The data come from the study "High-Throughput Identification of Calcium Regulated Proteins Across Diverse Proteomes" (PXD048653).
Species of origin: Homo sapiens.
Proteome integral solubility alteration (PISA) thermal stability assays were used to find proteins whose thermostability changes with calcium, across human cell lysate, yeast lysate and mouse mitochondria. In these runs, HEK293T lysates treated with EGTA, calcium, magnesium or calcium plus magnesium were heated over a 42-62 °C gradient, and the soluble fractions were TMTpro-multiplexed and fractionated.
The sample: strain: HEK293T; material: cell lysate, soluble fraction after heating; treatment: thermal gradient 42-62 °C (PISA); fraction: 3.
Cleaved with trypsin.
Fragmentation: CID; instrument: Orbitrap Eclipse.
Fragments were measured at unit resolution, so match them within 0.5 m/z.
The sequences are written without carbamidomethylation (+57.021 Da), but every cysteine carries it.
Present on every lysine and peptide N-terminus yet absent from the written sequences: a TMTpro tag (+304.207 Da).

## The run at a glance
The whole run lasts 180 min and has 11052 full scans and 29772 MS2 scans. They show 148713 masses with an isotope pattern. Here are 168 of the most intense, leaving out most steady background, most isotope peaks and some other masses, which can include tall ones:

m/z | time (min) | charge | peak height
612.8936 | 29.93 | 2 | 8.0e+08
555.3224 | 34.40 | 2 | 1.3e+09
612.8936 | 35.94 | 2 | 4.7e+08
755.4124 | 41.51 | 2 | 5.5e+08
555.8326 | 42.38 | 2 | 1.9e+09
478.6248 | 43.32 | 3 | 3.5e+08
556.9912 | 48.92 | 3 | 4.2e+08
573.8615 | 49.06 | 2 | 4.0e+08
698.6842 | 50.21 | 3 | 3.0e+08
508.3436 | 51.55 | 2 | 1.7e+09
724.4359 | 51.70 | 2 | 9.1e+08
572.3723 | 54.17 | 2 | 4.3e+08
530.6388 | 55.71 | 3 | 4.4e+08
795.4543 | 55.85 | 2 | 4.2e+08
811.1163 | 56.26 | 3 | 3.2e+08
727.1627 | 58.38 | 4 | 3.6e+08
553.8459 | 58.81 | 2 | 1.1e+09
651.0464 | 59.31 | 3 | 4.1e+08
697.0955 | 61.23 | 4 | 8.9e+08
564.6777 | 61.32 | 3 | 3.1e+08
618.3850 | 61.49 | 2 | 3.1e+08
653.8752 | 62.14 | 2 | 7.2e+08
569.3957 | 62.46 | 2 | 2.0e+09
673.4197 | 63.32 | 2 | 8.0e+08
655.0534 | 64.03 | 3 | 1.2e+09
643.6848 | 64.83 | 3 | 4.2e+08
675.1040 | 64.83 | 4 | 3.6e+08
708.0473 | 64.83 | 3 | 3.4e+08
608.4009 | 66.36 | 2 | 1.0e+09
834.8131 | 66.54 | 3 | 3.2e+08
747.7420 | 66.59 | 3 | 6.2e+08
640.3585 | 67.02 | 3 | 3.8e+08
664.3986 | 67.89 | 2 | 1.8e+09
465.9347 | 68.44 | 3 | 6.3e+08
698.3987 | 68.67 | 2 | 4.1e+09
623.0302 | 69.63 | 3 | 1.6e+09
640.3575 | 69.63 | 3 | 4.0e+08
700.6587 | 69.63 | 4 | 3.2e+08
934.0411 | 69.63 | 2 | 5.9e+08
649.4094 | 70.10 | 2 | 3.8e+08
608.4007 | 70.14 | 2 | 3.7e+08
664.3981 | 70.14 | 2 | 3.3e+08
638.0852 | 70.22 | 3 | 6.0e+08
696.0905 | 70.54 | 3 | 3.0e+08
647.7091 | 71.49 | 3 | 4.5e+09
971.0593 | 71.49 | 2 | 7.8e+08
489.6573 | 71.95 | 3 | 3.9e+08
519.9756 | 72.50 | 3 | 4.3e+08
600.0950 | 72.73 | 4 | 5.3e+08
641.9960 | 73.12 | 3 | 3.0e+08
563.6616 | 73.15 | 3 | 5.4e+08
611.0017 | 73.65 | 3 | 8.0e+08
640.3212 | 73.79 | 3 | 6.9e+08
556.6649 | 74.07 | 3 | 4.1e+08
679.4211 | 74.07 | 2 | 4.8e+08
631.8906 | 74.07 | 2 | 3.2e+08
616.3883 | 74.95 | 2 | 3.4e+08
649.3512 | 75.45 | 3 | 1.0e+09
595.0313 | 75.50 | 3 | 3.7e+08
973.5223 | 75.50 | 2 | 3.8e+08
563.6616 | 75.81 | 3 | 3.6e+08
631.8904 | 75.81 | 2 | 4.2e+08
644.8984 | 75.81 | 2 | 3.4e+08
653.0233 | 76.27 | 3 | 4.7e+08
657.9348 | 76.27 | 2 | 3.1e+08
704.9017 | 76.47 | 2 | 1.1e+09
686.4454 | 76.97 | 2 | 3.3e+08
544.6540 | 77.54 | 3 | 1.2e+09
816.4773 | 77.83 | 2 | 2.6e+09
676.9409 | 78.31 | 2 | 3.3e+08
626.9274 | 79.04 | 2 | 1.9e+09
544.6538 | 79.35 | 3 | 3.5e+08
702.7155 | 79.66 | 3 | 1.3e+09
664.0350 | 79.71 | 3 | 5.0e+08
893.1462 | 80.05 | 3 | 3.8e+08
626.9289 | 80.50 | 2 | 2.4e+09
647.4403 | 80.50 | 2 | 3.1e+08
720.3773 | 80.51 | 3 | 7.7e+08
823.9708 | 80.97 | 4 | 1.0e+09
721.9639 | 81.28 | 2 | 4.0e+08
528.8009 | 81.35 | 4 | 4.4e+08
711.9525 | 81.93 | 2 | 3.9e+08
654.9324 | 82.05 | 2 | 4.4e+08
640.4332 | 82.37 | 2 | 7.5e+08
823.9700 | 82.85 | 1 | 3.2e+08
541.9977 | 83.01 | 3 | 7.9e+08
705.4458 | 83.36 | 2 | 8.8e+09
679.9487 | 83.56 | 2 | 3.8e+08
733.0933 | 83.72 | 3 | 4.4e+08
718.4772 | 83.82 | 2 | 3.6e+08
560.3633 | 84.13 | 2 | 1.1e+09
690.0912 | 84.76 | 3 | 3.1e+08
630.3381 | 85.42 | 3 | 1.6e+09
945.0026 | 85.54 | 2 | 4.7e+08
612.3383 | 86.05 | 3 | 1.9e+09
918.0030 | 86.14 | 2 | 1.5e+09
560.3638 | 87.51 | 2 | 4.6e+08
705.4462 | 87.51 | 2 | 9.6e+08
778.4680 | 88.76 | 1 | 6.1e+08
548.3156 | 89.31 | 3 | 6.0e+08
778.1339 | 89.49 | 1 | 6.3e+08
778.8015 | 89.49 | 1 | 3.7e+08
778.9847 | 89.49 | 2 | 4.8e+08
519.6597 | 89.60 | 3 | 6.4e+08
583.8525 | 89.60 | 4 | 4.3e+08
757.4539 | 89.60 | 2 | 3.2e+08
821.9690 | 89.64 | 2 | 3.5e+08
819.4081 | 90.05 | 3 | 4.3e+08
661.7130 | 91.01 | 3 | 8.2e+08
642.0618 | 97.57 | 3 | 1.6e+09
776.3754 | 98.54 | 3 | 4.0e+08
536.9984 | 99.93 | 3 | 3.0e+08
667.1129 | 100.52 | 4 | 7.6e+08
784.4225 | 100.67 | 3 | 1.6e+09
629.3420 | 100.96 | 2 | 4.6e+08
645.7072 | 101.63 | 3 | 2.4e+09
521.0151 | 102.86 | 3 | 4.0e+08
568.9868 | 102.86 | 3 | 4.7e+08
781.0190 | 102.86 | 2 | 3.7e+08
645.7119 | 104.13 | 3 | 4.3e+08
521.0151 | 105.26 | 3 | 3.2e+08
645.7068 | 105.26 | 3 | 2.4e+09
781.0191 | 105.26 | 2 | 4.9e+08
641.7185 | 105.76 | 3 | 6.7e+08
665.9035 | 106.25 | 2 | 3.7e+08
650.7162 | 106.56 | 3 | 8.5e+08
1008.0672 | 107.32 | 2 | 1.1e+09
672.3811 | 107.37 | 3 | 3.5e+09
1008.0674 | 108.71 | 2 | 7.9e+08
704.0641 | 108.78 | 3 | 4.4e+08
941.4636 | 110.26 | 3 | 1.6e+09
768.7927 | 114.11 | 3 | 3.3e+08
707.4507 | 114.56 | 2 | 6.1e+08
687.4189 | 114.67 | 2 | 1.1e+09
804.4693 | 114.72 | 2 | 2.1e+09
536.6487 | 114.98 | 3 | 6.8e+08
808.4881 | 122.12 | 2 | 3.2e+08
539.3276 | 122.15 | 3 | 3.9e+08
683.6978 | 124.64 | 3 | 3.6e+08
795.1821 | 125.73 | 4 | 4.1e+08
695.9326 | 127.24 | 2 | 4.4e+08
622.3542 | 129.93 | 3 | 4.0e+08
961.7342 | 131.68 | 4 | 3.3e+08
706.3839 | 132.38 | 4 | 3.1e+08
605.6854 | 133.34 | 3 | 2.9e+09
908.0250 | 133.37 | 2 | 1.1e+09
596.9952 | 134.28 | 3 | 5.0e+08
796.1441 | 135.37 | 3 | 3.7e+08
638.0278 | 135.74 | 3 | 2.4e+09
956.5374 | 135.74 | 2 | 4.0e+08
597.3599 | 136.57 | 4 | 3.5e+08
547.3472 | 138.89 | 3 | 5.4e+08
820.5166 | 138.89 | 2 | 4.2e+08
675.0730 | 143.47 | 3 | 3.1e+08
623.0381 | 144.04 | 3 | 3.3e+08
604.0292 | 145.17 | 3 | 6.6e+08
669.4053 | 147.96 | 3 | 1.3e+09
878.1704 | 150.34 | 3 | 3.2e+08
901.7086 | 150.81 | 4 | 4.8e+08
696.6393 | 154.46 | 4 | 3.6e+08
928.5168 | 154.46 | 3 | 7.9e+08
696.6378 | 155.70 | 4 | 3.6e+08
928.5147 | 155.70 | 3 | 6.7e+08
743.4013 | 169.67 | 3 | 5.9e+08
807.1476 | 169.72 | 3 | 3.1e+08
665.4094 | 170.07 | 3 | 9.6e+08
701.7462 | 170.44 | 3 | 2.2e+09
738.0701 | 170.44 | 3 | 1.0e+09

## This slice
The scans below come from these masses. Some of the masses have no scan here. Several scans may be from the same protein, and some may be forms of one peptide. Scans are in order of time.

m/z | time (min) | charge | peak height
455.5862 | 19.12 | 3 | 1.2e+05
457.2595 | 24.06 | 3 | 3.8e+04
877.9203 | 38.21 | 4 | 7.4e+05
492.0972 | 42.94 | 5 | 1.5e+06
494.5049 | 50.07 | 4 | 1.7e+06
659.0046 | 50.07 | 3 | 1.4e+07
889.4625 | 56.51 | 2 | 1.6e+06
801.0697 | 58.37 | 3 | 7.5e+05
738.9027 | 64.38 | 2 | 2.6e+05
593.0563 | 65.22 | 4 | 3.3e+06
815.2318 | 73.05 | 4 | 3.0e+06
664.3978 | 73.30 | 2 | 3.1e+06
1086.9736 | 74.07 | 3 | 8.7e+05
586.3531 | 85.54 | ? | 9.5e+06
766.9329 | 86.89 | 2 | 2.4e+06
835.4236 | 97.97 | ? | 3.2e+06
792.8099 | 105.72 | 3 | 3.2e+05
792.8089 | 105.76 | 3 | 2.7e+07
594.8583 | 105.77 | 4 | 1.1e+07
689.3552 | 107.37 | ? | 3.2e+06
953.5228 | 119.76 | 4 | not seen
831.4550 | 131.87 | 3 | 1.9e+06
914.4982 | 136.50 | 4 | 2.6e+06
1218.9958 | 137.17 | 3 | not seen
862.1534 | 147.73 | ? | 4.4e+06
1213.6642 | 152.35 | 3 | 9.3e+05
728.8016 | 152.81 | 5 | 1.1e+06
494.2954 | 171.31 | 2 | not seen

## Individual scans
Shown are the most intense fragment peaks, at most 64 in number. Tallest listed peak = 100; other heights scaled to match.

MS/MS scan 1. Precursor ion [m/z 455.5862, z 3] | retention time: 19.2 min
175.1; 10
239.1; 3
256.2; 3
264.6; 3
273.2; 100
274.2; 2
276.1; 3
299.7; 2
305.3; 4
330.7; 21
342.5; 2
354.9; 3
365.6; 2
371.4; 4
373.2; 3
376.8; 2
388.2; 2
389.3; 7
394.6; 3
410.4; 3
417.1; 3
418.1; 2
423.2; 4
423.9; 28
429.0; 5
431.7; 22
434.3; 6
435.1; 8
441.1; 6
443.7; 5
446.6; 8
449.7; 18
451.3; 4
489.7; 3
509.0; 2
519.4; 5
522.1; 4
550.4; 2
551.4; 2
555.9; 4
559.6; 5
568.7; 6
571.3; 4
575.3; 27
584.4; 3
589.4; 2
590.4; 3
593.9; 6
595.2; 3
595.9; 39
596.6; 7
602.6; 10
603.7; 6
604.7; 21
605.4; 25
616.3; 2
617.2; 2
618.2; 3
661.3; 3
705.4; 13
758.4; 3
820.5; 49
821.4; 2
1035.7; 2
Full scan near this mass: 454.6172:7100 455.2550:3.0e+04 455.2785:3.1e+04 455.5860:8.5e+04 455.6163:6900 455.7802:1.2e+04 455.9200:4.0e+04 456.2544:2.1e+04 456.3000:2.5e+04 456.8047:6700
Peak annotations:
y1	175.1
y4++	273.2
y5++	330.7
y6++	388.2
y7++	423.9
b2	519.4
b3	590.4
b4	705.4
b5	820.5
b8++	595.9
p-H2O+++	449.7
b5 iso1	821.4
Sequence: TLADDVRDR (prob. 99%)
Source protein: Protein diaphanous homolog 2 (DIAPH2, O60879)

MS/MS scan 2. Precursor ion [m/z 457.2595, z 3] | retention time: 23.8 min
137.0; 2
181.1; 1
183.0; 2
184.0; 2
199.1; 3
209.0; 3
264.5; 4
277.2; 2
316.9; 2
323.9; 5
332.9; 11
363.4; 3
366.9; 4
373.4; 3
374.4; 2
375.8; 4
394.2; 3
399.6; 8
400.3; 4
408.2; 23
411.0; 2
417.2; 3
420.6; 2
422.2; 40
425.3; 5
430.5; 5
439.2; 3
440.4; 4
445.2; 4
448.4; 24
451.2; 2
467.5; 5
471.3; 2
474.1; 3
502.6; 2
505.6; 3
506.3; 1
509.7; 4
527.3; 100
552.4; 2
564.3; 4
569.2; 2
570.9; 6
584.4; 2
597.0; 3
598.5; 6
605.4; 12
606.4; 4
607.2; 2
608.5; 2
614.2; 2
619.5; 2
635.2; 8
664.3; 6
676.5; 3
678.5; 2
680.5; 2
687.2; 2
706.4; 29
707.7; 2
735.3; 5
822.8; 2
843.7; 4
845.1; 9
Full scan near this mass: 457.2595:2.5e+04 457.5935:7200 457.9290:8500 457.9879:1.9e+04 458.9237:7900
Peak annotations:
y5	527.3
y6	664.3
y6++	332.9
y7	735.3
b3	635.2
b4	706.4
b5++	422.2
b9++	598.5
Sequence: GWSAHPGVVR (prob. 99%)
Source protein: Aldehyde dehydrogenase family 16 member A1 (ALDH16A1, Q8IZ83)

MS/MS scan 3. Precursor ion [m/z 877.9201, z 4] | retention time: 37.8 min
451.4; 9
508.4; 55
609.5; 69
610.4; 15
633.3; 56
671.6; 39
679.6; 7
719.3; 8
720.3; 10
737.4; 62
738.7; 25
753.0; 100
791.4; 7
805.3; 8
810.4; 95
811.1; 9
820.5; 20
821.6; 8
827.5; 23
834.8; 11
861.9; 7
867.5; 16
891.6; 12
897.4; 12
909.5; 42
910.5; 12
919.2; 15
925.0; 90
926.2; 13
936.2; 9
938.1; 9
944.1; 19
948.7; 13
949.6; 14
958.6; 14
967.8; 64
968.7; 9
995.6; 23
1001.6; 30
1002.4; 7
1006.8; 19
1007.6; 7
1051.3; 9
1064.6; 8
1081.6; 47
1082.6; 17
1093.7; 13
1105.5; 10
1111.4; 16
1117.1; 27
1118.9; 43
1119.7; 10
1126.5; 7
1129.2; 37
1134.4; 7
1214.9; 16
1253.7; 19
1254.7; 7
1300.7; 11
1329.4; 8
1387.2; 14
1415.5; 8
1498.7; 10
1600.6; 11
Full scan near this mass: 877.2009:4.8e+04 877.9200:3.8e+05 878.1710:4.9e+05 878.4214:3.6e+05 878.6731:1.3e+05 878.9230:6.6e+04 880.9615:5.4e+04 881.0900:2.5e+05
Peak annotations:
y1	451.4
y2	508.4
y3	609.5
y5	737.4
y7	909.5
y9	1081.6
y11	1253.7
y19++	1129.2
y20+++	897.4
b5	820.5
b12++	1006.8
b12+++	671.6
b16++	1214.9
b16+++	810.4
b18++	1300.7
b18+++	867.5
b19++	1329.4
b20+++	925.0
b21++	1415.5
b21+++	944.1
b22+++	967.8
b23+++	1001.6
b14+++ or y19+++	753.0
b10++ or y7-H2O	891.6
y3 iso1	610.4
b5 iso1	821.6
y7 iso1	910.5
y9 iso1	1082.6
y11 iso1	1254.7
Sequence: SALEDKERDEDDEDGDGDGDGATGK (prob. 99%)
Source protein: Methionine aminopeptidase 2 (METAP2, P50579)

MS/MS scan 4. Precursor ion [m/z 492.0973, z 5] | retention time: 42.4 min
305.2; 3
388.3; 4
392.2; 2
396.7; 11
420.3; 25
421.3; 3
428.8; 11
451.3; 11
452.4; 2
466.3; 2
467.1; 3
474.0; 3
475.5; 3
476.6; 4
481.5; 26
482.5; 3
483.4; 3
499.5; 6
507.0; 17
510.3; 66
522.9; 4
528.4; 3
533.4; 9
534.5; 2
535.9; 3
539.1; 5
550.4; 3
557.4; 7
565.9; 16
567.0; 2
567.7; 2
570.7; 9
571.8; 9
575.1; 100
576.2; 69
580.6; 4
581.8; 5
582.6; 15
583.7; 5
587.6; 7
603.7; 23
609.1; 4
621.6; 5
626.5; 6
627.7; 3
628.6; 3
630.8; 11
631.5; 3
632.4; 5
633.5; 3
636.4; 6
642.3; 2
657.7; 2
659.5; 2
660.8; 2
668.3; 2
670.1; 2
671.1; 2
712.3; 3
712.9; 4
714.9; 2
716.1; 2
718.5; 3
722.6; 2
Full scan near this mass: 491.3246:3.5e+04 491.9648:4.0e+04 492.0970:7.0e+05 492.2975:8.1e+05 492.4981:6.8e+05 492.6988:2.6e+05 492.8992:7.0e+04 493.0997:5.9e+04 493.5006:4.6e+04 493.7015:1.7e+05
Peak annotations:
y1	451.3
y2	550.4
y4	718.5
y6++	481.5
b1	420.3
b2	533.4
b3	632.4
b1 iso1	421.3
y1 iso1	452.4
b2 iso1	534.5
Sequence: DLVIERPRPDSRPAVK (prob. 99%)
Source protein: Protein PRRC2C (PRRC2C, Q9Y520)

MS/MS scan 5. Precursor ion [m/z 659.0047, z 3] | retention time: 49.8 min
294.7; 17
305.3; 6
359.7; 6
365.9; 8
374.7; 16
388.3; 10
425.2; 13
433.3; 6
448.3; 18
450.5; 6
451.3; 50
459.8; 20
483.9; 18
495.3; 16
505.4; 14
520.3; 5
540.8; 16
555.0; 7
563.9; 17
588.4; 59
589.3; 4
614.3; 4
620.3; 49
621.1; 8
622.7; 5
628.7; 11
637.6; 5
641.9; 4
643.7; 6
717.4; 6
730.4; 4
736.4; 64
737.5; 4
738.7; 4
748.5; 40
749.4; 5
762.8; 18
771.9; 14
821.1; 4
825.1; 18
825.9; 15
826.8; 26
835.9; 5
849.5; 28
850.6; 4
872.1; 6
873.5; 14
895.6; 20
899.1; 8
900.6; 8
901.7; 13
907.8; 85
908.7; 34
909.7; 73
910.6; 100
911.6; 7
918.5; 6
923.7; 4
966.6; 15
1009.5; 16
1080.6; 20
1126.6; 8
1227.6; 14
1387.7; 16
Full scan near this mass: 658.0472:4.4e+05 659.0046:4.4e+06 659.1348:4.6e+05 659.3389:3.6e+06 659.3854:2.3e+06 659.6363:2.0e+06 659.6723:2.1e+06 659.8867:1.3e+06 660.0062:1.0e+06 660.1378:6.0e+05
Peak annotations:
y1	451.3
y2	588.4
y2++	294.7
y3	748.5
y3++	374.7
y4	895.6
y4++	448.3
y5	966.6
y5++	483.9
y6	1126.6
y6++	563.9
y7++	620.3
y10++	771.9
b3	520.3
b5	736.4
b6	849.5
b6++	425.2
b7	1009.5
b7++	505.4
b8	1080.6
b8++	540.8
b9	1227.6
b9++	614.3
b10	1387.7
b11++	762.8
y3-H2O	730.4
y2 iso1	589.3
b5 iso1	737.5
y3 iso1	749.4
b6 iso1	850.6
Sequence: GASTDICAFCHK (prob. 99%)
Source protein: Filamin-binding LIM protein 1 (FBLIM1, Q8WUP2)

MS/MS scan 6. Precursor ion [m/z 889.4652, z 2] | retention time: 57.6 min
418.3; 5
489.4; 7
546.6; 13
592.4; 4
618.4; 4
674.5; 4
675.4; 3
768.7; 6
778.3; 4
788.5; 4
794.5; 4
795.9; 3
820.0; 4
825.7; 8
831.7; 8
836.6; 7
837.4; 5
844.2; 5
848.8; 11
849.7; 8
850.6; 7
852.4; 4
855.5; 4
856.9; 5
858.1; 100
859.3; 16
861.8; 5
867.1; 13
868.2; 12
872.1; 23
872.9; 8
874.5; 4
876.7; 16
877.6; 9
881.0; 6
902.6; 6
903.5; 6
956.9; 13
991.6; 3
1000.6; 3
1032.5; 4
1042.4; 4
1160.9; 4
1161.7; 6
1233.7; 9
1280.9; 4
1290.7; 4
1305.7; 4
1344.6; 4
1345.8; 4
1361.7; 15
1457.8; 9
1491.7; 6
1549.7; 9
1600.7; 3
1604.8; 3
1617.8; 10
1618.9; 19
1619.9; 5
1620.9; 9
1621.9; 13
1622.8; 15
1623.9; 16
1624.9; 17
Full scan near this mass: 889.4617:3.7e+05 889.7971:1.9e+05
Peak annotations:
y5	618.4
y7	876.7
y8	991.6
b1	418.3
b2	546.6
b3	674.5
b5	902.6
b7	1160.9
b9	1361.7
y7 iso1	877.6
Sequence: LQQLDEENSELR (prob. 99%)
Source protein: Rab11 family-interacting protein 3 (RAB11FIP3, O75154)

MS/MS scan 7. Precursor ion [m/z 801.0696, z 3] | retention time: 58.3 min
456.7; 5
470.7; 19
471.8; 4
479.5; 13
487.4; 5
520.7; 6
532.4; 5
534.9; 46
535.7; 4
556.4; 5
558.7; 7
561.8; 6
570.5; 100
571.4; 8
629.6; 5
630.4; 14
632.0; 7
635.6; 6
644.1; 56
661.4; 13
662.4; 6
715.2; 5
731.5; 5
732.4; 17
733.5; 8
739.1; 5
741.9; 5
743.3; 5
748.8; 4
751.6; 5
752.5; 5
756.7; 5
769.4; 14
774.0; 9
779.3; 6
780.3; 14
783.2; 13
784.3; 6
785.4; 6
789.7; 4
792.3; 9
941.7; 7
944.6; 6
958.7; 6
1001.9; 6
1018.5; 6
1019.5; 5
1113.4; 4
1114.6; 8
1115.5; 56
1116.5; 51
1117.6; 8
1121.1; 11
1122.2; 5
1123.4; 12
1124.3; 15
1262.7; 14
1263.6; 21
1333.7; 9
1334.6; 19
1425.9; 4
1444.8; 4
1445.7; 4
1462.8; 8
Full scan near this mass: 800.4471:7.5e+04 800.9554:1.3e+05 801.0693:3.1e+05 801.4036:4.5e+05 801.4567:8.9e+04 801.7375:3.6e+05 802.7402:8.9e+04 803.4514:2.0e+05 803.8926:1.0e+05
Peak annotations:
y5	487.4
y10	1018.5
y11	1115.5
y12	1262.7
y12++	632.0
y13	1333.7
y14++	731.5
b3	532.4
b4	661.4
b5	732.4
b7++	470.7
b8++	534.9
b9++	570.5
b10++	644.1
b6-H2O	785.4
b4 iso1	662.4
b5 iso1	733.5
y10 iso1	1019.5
Sequence: GAVEAAHQAFPGW(+31.99)AGQSPGAR (prob. 85%)
Source protein: Aldehyde dehydrogenase family 16 member A1 (ALDH16A1, Q8IZ83)

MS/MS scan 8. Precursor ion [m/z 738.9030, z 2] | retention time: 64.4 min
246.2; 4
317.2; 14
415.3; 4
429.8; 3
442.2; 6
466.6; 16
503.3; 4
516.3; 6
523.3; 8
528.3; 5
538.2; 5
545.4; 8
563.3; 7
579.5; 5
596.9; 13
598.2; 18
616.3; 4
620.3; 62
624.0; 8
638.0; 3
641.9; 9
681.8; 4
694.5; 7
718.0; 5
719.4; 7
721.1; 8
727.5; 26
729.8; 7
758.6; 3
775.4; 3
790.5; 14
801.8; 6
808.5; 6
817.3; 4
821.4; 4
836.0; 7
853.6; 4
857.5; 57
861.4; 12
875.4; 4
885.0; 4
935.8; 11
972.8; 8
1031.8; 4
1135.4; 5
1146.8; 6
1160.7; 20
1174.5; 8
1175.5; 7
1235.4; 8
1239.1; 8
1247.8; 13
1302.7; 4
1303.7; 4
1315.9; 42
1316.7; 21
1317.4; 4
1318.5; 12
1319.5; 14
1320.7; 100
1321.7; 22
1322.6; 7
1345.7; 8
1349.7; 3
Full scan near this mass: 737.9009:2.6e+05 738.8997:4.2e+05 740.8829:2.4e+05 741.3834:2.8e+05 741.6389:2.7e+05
Peak annotations:
y2	246.2
y3	317.2
y5	545.4
y6	616.3
y8	758.6
y9	857.5
b3	620.3
b4	719.4
b5	790.5
b6	861.4
b9	1160.7
b11	1302.7
y5-NH3	528.3
b11 iso1	1303.7
Sequence: AEDVAAAVEAAR (prob. 99%)
Source protein: Aldehyde dehydrogenase family 16 member A1 (ALDH16A1, Q8IZ83)

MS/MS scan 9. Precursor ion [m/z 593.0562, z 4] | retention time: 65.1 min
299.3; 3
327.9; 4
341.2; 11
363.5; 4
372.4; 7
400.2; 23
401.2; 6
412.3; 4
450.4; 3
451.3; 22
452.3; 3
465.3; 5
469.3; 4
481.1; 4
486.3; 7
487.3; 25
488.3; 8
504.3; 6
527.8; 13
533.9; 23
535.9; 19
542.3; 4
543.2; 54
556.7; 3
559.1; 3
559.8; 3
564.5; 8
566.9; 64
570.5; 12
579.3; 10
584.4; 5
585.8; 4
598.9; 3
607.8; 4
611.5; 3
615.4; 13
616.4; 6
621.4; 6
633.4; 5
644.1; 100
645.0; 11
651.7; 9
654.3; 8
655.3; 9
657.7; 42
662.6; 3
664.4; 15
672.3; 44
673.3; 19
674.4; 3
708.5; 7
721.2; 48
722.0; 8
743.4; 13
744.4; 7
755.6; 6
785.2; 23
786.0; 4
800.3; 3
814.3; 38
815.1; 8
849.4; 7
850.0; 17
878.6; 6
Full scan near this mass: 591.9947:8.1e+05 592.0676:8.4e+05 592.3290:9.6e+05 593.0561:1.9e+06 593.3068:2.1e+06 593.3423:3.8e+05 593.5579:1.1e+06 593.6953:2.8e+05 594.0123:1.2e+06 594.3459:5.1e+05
Peak annotations:
y4	400.2
y5	487.3
y6	615.4
y7	672.3
y8	743.4
y11++	542.3
y13++	651.7
b10++	644.1
b12++	721.2
b13++	814.3
b14++	849.4
y5-H2O	469.3
y7-H2O	654.3
y7-NH3	655.3
b9++ or y17+++	570.5
y4 iso1	401.2
y5 iso1	488.3
y6 iso1	616.4
y7 iso1	673.3
y8 iso1	744.4
Sequence: GAVEAAHQAFPGWAGQSPGAR (prob. 90%)
Source protein: Aldehyde dehydrogenase family 16 member A1 (ALDH16A1, Q8IZ83)

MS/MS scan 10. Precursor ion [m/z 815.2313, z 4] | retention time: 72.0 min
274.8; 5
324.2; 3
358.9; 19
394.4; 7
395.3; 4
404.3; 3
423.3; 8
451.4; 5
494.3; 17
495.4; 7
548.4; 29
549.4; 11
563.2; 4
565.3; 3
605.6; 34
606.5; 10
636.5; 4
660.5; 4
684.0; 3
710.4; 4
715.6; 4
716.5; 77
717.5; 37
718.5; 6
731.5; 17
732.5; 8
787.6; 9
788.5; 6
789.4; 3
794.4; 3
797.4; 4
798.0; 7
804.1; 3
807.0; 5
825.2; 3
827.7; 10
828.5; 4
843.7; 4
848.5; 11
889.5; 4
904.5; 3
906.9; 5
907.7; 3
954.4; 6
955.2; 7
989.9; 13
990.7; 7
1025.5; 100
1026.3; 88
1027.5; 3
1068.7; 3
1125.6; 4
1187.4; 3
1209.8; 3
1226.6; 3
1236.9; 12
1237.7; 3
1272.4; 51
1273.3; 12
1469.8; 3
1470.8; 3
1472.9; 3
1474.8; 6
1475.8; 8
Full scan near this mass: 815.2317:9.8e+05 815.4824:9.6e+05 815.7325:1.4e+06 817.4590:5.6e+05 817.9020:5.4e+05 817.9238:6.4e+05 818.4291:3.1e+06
Peak annotations:
y1	451.4
y2	548.4
y2++	274.8
y4	716.5
y4++	358.9
y5	787.6
y5++	394.4
y9	1209.8
y9++	605.6
b4	731.5
b10++	827.7
b12++	904.5
b13++	954.4
b14++	989.9
b15++	1025.5
y2 iso1	549.4
y4 iso1	717.5
b4 iso1	732.5
Sequence: TPEVPPAQPKPGVAAPPEVAPAPK (prob. 90%)
Source protein: Protein PRRC2C (PRRC2C, Q9Y520)

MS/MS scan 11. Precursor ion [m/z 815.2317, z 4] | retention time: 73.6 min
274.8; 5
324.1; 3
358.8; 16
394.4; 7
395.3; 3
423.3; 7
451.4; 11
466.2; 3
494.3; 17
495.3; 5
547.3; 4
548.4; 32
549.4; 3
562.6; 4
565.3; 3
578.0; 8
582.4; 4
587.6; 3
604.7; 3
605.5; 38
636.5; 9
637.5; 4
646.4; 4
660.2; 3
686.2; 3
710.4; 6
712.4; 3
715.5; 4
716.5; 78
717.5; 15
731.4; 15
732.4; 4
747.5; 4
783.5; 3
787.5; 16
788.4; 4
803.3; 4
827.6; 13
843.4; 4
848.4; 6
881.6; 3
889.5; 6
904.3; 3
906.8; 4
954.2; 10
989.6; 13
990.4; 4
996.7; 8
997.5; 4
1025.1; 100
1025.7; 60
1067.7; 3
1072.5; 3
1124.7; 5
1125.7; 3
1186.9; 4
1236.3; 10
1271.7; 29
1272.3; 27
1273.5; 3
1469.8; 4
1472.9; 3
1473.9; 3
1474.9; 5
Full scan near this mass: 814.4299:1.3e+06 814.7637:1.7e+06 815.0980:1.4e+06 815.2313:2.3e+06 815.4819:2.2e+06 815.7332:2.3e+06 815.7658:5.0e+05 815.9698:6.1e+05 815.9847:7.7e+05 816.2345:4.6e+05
The same precursor as scan 10, but 2 min later. Shared peaks include scan 10's y1, y2, y2++, y4, y4++, y5, y5++ and y9++.
Peak annotations:
y1	451.4
y2	548.4
y2++	274.8
y4	716.5
y4++	358.8
y5	787.5
y5++	394.4
y9++	605.5
y16++	1067.7
b4	731.4
b7	996.7
b8	1124.7
b10++	827.6
b13++	954.2
b14++	989.6
b15++	1025.1
b18++	1186.9
b19++	1236.3
b20++	1271.7
y2 iso1	549.4
y4 iso1	717.5
b4 iso1	732.4
y5 iso1	788.4
b8 iso1	1125.7
Sequence: TPEVPPAQPKPGVAAPPEVAPAPK (prob. 99%)
Source protein: Protein PRRC2C (PRRC2C, Q9Y520)

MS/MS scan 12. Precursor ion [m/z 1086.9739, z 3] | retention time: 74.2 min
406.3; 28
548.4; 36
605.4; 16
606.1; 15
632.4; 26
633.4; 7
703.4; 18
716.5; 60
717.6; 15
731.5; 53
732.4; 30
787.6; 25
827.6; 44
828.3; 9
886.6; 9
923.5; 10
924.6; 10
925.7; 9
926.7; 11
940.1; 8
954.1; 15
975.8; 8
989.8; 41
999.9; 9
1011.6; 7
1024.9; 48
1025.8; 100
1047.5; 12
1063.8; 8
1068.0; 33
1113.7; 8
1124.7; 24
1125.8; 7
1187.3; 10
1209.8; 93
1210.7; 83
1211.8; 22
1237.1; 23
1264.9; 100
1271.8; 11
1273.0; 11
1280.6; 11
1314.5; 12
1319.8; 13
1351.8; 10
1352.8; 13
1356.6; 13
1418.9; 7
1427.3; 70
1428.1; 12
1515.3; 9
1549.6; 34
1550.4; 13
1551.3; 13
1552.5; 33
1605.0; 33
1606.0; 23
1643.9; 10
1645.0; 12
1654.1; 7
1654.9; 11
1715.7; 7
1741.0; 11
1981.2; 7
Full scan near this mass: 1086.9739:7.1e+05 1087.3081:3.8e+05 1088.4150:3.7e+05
Peak annotations:
y2	548.4
y4	716.5
y5	787.6
y6	886.6
y9	1209.8
y9++	605.4
y11	1351.8
y14	1605.0
y16++	1068.0
y23++	1427.3
b1	406.3
b3	632.4
b4	731.5
b8	1124.7
b10	1654.1
b10++	827.6
b13++	954.1
b14++	989.8
b15++	1024.9
b20++	1271.8
b3 iso1	633.4
y4 iso1	717.6
b4 iso1	732.4
b8 iso1	1125.8
y9 iso1	1210.7
y14 iso1	1606.0
Sequence: TPEVPPAQPKPGVAAPPEVAPAPK with an M+1 precursor (prob. 99%)
Source protein: Protein PRRC2C (PRRC2C, Q9Y520)

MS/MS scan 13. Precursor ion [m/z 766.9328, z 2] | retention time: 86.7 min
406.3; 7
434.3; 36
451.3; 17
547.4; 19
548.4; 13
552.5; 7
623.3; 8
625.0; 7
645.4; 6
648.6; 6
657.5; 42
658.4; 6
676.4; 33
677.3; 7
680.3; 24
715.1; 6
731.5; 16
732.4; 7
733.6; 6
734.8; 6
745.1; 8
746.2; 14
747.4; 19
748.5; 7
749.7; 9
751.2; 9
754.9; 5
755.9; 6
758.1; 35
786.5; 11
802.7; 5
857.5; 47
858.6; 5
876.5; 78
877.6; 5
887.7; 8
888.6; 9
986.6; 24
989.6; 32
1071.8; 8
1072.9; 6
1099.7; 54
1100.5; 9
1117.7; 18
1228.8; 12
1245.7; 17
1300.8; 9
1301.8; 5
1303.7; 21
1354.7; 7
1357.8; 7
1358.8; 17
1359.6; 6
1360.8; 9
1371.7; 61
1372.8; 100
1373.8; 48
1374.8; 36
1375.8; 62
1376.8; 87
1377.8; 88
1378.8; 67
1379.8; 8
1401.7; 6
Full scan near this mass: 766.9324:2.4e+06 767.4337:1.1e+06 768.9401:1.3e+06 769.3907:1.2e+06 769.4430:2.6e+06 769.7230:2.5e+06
Peak annotations:
y5	657.5
y6	786.5
y7	857.5
y8	986.6
y9	1099.7
b1	434.3
b2	547.4
b3	676.4
b4	747.4
b5	876.5
b6	989.6
b7	1117.7
b8	1245.7
b9	1358.8
a1	406.3
a3	648.6
p-H2O++	758.1
b3 iso1	677.3
b4 iso1	748.5
b5 iso1	877.6
b9 iso1	1359.6
Sequence: ELEAEIQQLR (prob. 99%)
Source protein: Protein diaphanous homolog 2 (DIAPH2, O60879)

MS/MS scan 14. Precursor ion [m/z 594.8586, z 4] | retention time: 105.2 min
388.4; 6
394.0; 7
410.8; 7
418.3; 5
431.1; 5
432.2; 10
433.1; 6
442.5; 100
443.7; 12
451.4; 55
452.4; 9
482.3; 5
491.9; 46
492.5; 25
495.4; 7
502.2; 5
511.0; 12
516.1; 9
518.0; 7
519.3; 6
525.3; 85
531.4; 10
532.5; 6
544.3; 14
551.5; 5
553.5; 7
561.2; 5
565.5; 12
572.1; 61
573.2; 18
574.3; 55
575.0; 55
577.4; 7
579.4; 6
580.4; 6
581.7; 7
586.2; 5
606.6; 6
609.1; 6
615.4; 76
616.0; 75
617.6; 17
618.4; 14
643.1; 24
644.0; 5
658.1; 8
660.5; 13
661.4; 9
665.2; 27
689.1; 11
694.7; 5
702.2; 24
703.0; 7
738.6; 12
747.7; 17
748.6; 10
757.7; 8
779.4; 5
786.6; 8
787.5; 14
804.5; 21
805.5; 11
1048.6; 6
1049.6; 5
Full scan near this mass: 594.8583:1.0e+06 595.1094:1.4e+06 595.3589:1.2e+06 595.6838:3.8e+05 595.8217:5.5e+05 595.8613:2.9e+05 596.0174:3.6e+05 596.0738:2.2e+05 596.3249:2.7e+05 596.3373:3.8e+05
Peak annotations:
y1	451.4
y3++	491.9
y4++	572.1
y5++	615.4
y6++	665.2
y9+++	544.3
b1	418.3
b2	531.4
b3	660.5
b5	804.5
b7	1048.6
b8++	574.3
b5-H2O	786.6
b7-H2O++	516.1
b8-H2O++	565.5
b10-H2O++	689.1
b6-H2O++ or y2++	442.5
b7++ or y8+++	525.3
y7++ or b11-H2O++	738.6
b11++ or b4	747.7
y1 iso1	452.4
b5 iso1	805.5
b7 iso1	1049.6
Sequence: ILESGPFVSCVKK (prob. 99%)
Source protein: Serotransferrin (TF, Q29443, Bos taurus), a common contaminant

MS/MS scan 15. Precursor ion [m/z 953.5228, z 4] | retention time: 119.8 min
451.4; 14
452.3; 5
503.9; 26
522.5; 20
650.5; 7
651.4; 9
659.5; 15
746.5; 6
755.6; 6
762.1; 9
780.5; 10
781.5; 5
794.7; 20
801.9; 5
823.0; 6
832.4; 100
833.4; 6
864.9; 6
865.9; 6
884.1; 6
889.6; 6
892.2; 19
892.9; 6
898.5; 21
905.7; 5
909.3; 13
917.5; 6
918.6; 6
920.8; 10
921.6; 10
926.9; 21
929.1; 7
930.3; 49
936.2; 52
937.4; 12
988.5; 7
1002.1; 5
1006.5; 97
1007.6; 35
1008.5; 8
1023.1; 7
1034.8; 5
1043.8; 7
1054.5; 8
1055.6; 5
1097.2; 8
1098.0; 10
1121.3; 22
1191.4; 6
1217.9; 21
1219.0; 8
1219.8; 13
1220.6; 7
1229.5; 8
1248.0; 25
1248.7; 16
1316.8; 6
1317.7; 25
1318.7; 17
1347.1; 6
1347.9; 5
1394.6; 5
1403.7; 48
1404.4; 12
Peak annotations:
y1	451.4
y3	651.4
y4	780.5
y6	1006.5
y6++	503.9
y9	1317.7
y9++	659.5
b16+++	794.7
b17++	1248.0
b17+++	832.4
b19+++	898.5
b20++	1403.7
b20+++	936.2
b25+++	1121.3
y2 or b7++	522.5
y1 iso1	452.3
y4 iso1	781.5
y6 iso1	1007.6
y9 iso1	1318.7
Sequence: RVATPVDWKDGDSVM(+15.99)VLPTIPEEEAK (prob. 99%)
Source protein: Peroxiredoxin-6 (PRDX6, P30041)

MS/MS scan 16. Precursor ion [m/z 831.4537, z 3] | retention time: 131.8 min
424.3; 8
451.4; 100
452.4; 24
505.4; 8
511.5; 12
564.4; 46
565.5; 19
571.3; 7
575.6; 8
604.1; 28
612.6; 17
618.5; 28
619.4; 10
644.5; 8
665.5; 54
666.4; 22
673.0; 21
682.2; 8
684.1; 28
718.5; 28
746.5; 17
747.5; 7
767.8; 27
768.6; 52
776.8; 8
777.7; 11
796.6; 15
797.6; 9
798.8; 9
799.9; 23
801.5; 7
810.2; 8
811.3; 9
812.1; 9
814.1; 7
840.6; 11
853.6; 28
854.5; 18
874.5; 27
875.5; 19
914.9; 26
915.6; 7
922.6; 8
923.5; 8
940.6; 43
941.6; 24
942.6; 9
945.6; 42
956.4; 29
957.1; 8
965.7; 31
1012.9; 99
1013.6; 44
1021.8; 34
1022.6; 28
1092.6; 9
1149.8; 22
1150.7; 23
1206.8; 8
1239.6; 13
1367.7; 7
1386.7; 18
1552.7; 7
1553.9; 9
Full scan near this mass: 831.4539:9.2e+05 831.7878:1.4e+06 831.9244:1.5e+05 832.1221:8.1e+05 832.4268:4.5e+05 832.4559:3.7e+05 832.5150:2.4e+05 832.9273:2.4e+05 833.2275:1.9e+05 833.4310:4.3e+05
Peak annotations:
y1	451.4
y2	564.4
y3	665.5
y4	796.6
y5	853.6
y6	940.6
y12++	810.2
b2	505.4
b3	618.5
b4	746.5
b6	874.5
b8	1149.8
b8++	575.6
b9	1206.8
b9++	604.1
b10++	684.1
b12	1552.7
b15++	914.9
b17++	1021.8
y6-H2O	922.6
b7++ or y7-H2O++	511.5
a4 or b11-H2O++	718.5
y1 iso1	452.4
y2 iso1	565.5
b3 iso1	619.4
y3 iso1	666.4
b4 iso1	747.5
y4 iso1	797.6
y5 iso1	854.5
b6 iso1	875.5
y6 iso1	941.6
Sequence: SLIQGAFQGCSVSGMTLK (prob. 99%)
Source protein: Zinc finger MYM-type protein 4 (ZMYM4, Q5VZL5)

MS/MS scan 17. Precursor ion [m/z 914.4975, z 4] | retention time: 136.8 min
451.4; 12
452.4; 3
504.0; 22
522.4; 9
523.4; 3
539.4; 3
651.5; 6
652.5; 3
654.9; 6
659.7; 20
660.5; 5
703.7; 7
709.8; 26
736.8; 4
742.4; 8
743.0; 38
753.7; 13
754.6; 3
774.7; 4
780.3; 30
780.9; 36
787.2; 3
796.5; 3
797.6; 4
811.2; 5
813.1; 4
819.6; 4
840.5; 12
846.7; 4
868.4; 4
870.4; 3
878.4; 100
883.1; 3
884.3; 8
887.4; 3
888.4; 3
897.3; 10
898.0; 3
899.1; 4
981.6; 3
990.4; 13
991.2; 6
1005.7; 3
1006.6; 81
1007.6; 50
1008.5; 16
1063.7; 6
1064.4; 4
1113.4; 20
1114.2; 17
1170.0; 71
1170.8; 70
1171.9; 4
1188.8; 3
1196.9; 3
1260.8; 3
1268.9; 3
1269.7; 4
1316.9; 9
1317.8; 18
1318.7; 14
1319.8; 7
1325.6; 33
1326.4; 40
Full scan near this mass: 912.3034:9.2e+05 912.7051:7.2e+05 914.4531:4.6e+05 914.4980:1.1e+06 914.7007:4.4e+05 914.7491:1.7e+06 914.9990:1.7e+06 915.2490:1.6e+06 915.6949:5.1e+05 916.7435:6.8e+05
Relative to scan 15, the neutral mass is about 156.10 Da lighter. The peaks in common include scan 15's y1, y3, y6, y6++, y9 and y9++. Moved by the same mass, divided by the ion's charge: that scan's b17++ to 1170.0 (b16++ here), b20++ to 1325.6 (b19++ here).
Peak annotations:
y1	451.4
y2	522.4
y3	651.5
y6	1006.6
y6++	504.0
y9	1317.8
y9++	659.7
b8++	753.7
b11++	897.3
b13++	990.4
b14++	1063.7
b15++	1113.4
b16++	1170.0
b18++	1268.9
b19++	1325.6
y1 iso1	452.4
y2 iso1	523.4
y3 iso1	652.5
y6 iso1	1007.6
y9 iso1	1318.7
Sequence: VATPVDWKDGDSVM(+15.99)VLPTIPEEEAK (prob. 99%)
Source protein: Peroxiredoxin-6 (PRDX6, P30041)

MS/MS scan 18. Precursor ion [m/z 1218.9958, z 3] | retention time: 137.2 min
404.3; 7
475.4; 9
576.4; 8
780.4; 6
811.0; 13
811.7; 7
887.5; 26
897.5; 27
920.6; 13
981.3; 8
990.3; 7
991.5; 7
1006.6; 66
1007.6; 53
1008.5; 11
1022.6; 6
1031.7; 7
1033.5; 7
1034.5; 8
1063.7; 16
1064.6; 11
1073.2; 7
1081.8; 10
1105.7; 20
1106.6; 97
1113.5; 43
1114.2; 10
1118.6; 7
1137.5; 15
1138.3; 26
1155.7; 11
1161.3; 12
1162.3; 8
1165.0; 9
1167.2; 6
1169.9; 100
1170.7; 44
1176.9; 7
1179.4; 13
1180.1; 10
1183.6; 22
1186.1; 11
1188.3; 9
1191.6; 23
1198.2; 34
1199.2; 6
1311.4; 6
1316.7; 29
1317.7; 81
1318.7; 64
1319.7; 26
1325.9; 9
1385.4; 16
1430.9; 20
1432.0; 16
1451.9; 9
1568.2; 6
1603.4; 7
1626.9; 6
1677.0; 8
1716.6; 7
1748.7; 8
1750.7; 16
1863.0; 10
The same neutral mass as scan 17, in a different charge state and at about the same time. Recurring here: that scan's b13++, b14++, b15++, b16++, y6 and y9.
Peak annotations:
y4	780.4
y6	1006.6
y9	1317.7
y10	1430.9
y12	1677.0
y14	1863.0
b1	404.3
b2	475.4
b3	576.4
b6	887.5
b9++	811.0
b13++	990.3
b14++	1063.7
b15++	1113.5
b16++	1169.9
b19-NH3++ or b19-H2O++	1316.7
y6 iso1	1007.6
y9 iso1	1318.7
y10 iso1	1432.0
Sequence: VATPVDWKDGDSVM(+15.99)VLPTIPEEEAK (prob. 99%)
Source protein: Peroxiredoxin-6 (PRDX6, P30041)

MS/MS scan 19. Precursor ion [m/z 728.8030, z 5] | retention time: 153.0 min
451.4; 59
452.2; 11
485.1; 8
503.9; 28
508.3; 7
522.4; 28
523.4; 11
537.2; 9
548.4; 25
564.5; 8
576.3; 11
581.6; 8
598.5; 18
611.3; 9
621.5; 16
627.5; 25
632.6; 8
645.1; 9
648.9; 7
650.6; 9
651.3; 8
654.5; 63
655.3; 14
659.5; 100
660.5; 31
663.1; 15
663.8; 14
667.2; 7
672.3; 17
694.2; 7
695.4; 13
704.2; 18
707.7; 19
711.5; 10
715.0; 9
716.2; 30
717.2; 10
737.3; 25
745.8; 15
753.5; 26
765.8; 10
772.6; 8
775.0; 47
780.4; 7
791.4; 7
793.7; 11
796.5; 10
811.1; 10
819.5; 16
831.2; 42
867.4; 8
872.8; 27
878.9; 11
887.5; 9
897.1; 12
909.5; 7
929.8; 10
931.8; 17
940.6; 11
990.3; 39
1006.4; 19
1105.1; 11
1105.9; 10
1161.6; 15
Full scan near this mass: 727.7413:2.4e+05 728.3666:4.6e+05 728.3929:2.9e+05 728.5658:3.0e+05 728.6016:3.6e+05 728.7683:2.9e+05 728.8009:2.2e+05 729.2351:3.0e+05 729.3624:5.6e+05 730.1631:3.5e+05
Peak annotations:
y1	451.4
y2	522.4
y3	651.3
y4	780.4
y5	909.5
y6	1006.4
y9++	659.5
y12++	831.2
b3	576.3
b5	772.6
b6	887.5
b8++	753.5
b9++	811.1
b11++	897.1
b12++	940.6
b13++	990.3
b15++	1105.1
b16++	1161.6
a3	548.4
y1 iso1	452.2
y2 iso1	523.4
Sequence: VATPVDWKDGDSVMVLPTIPEEEAK with an M+1 precursor (prob. 99%)
Source protein: Peroxiredoxin-6 (PRDX6, P30041)

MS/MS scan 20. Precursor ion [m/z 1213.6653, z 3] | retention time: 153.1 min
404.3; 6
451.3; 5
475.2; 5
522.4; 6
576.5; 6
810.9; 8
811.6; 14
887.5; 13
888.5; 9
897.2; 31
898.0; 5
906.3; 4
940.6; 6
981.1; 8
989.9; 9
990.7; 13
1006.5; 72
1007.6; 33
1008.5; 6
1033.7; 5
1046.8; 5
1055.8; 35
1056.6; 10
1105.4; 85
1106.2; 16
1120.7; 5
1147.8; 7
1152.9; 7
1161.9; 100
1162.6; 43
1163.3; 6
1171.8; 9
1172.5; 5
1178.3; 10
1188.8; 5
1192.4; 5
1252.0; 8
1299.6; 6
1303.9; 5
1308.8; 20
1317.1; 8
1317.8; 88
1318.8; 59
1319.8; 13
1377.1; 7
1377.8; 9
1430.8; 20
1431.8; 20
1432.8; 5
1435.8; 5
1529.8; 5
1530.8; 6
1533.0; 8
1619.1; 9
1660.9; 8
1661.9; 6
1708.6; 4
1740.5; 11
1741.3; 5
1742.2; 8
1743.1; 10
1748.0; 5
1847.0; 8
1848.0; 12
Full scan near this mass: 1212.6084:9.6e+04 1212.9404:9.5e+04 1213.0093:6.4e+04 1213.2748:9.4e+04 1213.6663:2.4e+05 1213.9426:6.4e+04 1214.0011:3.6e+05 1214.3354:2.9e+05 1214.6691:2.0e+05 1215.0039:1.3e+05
Against scan 17, this peptide measures about 15.99 Da lighter. Recurring here: scan 17's b11++, y1, y2, y6 and y9. Moved by the same mass, divided by the ion's charge: scan 17's b15++ to 1105.4, b16++ to 1161.9, b19++ to 1317.1.
Peak annotations:
y1	451.3
y2	522.4
y6	1006.5
y9	1317.8
y10	1430.8
y11	1529.8
y12	1660.9
y14	1847.0
y19++	1377.1
b1	404.3
b2	475.2
b3	576.5
b6	887.5
b9++	810.9
b11++	897.2
b12++	940.6
b15++	1105.4
b16++	1161.9
b19++	1317.1
y9-H2O	1299.6
b13-H2O++	981.1
b14-H2O++	1046.8
y21+++ or b13++	989.9
b14++ or y23+++	1055.8
b18-H2O++ or b18-NH3++	1252.0
b6 iso1	888.5
y6 iso1	1007.6
y9 iso1	1318.8
y10 iso1	1431.8
y12 iso1	1661.9
Sequence: VATPVDWKDGDSVMVLPTIPEEEAK (prob. 99%)
Source protein: Peroxiredoxin-6 (PRDX6, P30041)

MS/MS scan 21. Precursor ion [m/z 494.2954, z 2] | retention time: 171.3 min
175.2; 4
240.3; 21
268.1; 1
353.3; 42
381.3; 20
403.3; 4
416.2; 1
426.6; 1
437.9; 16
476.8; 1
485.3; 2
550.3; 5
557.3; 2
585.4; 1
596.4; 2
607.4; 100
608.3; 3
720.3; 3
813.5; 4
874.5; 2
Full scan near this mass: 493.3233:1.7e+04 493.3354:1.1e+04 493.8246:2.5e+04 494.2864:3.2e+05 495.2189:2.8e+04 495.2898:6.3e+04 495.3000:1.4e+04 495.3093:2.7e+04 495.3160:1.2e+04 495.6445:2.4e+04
Peak annotations: no assignments
Sequence: not identified

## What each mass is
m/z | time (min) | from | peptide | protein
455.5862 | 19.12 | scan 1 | TLADDVRDR | DIAPH2
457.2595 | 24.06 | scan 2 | GWSAHPGVVR | ALDH16A1
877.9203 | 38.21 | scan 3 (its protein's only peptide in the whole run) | SALEDKERDEDDEDGDGDGDGATGK | METAP2 (rests on one peptide)
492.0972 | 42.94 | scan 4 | DLVIERPRPDSRPAVK | PRRC2C
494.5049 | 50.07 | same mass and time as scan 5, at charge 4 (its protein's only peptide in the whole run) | GASTDICAFCHK | FBLIM1 (rests on one peptide)
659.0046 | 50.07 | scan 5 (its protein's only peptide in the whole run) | GASTDICAFCHK | FBLIM1 (rests on one peptide)
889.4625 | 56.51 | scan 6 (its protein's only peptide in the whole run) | LQQLDEENSELR | RAB11FIP3 (rests on one peptide)
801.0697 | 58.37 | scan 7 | GAVEAAHQAFPGW(+31.99)AGQSPGAR | ALDH16A1
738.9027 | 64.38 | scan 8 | AEDVAAAVEAAR | ALDH16A1
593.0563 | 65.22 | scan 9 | GAVEAAHQAFPGWAGQSPGAR | ALDH16A1
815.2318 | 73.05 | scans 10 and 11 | TPEVPPAQPKPGVAAPPEVAPAPK | PRRC2C
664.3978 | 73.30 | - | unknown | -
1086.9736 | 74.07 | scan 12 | TPEVPPAQPKPGVAAPPEVAPAPK with an M+1 precursor | PRRC2C
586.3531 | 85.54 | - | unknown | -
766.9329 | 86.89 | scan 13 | ELEAEIQQLR | DIAPH2
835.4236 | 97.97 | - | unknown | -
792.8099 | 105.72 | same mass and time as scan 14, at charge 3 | ILESGPFVSCVKK | TF of Bos taurus, a contaminant
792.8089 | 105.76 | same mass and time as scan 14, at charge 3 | ILESGPFVSCVKK | TF of Bos taurus, a contaminant
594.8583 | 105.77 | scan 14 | ILESGPFVSCVKK | TF of Bos taurus, a contaminant
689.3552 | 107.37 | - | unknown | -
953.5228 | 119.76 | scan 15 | RVATPVDWKDGDSVM(+15.99)VLPTIPEEEAK | PRDX6
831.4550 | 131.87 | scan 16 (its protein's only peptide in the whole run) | SLIQGAFQGCSVSGMTLK | ZMYM4 (rests on one peptide)
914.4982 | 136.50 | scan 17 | VATPVDWKDGDSVM(+15.99)VLPTIPEEEAK | PRDX6
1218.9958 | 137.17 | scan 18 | VATPVDWKDGDSVM(+15.99)VLPTIPEEEAK | PRDX6
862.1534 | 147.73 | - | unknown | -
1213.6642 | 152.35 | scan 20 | VATPVDWKDGDSVMVLPTIPEEEAK | PRDX6
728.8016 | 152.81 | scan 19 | VATPVDWKDGDSVMVLPTIPEEEAK with an M+1 precursor | PRDX6
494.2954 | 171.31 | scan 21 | unknown | -

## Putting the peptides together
- Scans 1 and 13: 2 peptides of Protein diaphanous homolog 2 (DIAPH2, O60879). These scans cover residues 50-58 and 527-536 of its 1101 residues.
- Scans 2, 7, 8 and 9: 3 peptides of Aldehyde dehydrogenase family 16 member A1 (ALDH16A1, Q8IZ83). These scans cover residues 76-87, 92-101 and 568-588 of its 802 residues.
- Scans 4, 10, 11 and 12: 2 peptides of Protein PRRC2C (PRRC2C, Q9Y520). These scans cover residues 96-119 and 1145-1160 of its 2896 residues.
- Scans 15, 17, 18, 19 and 20: 2 peptides of Peroxiredoxin-6 (PRDX6, P30041). These scans cover residues 174-199 of its 224 residues.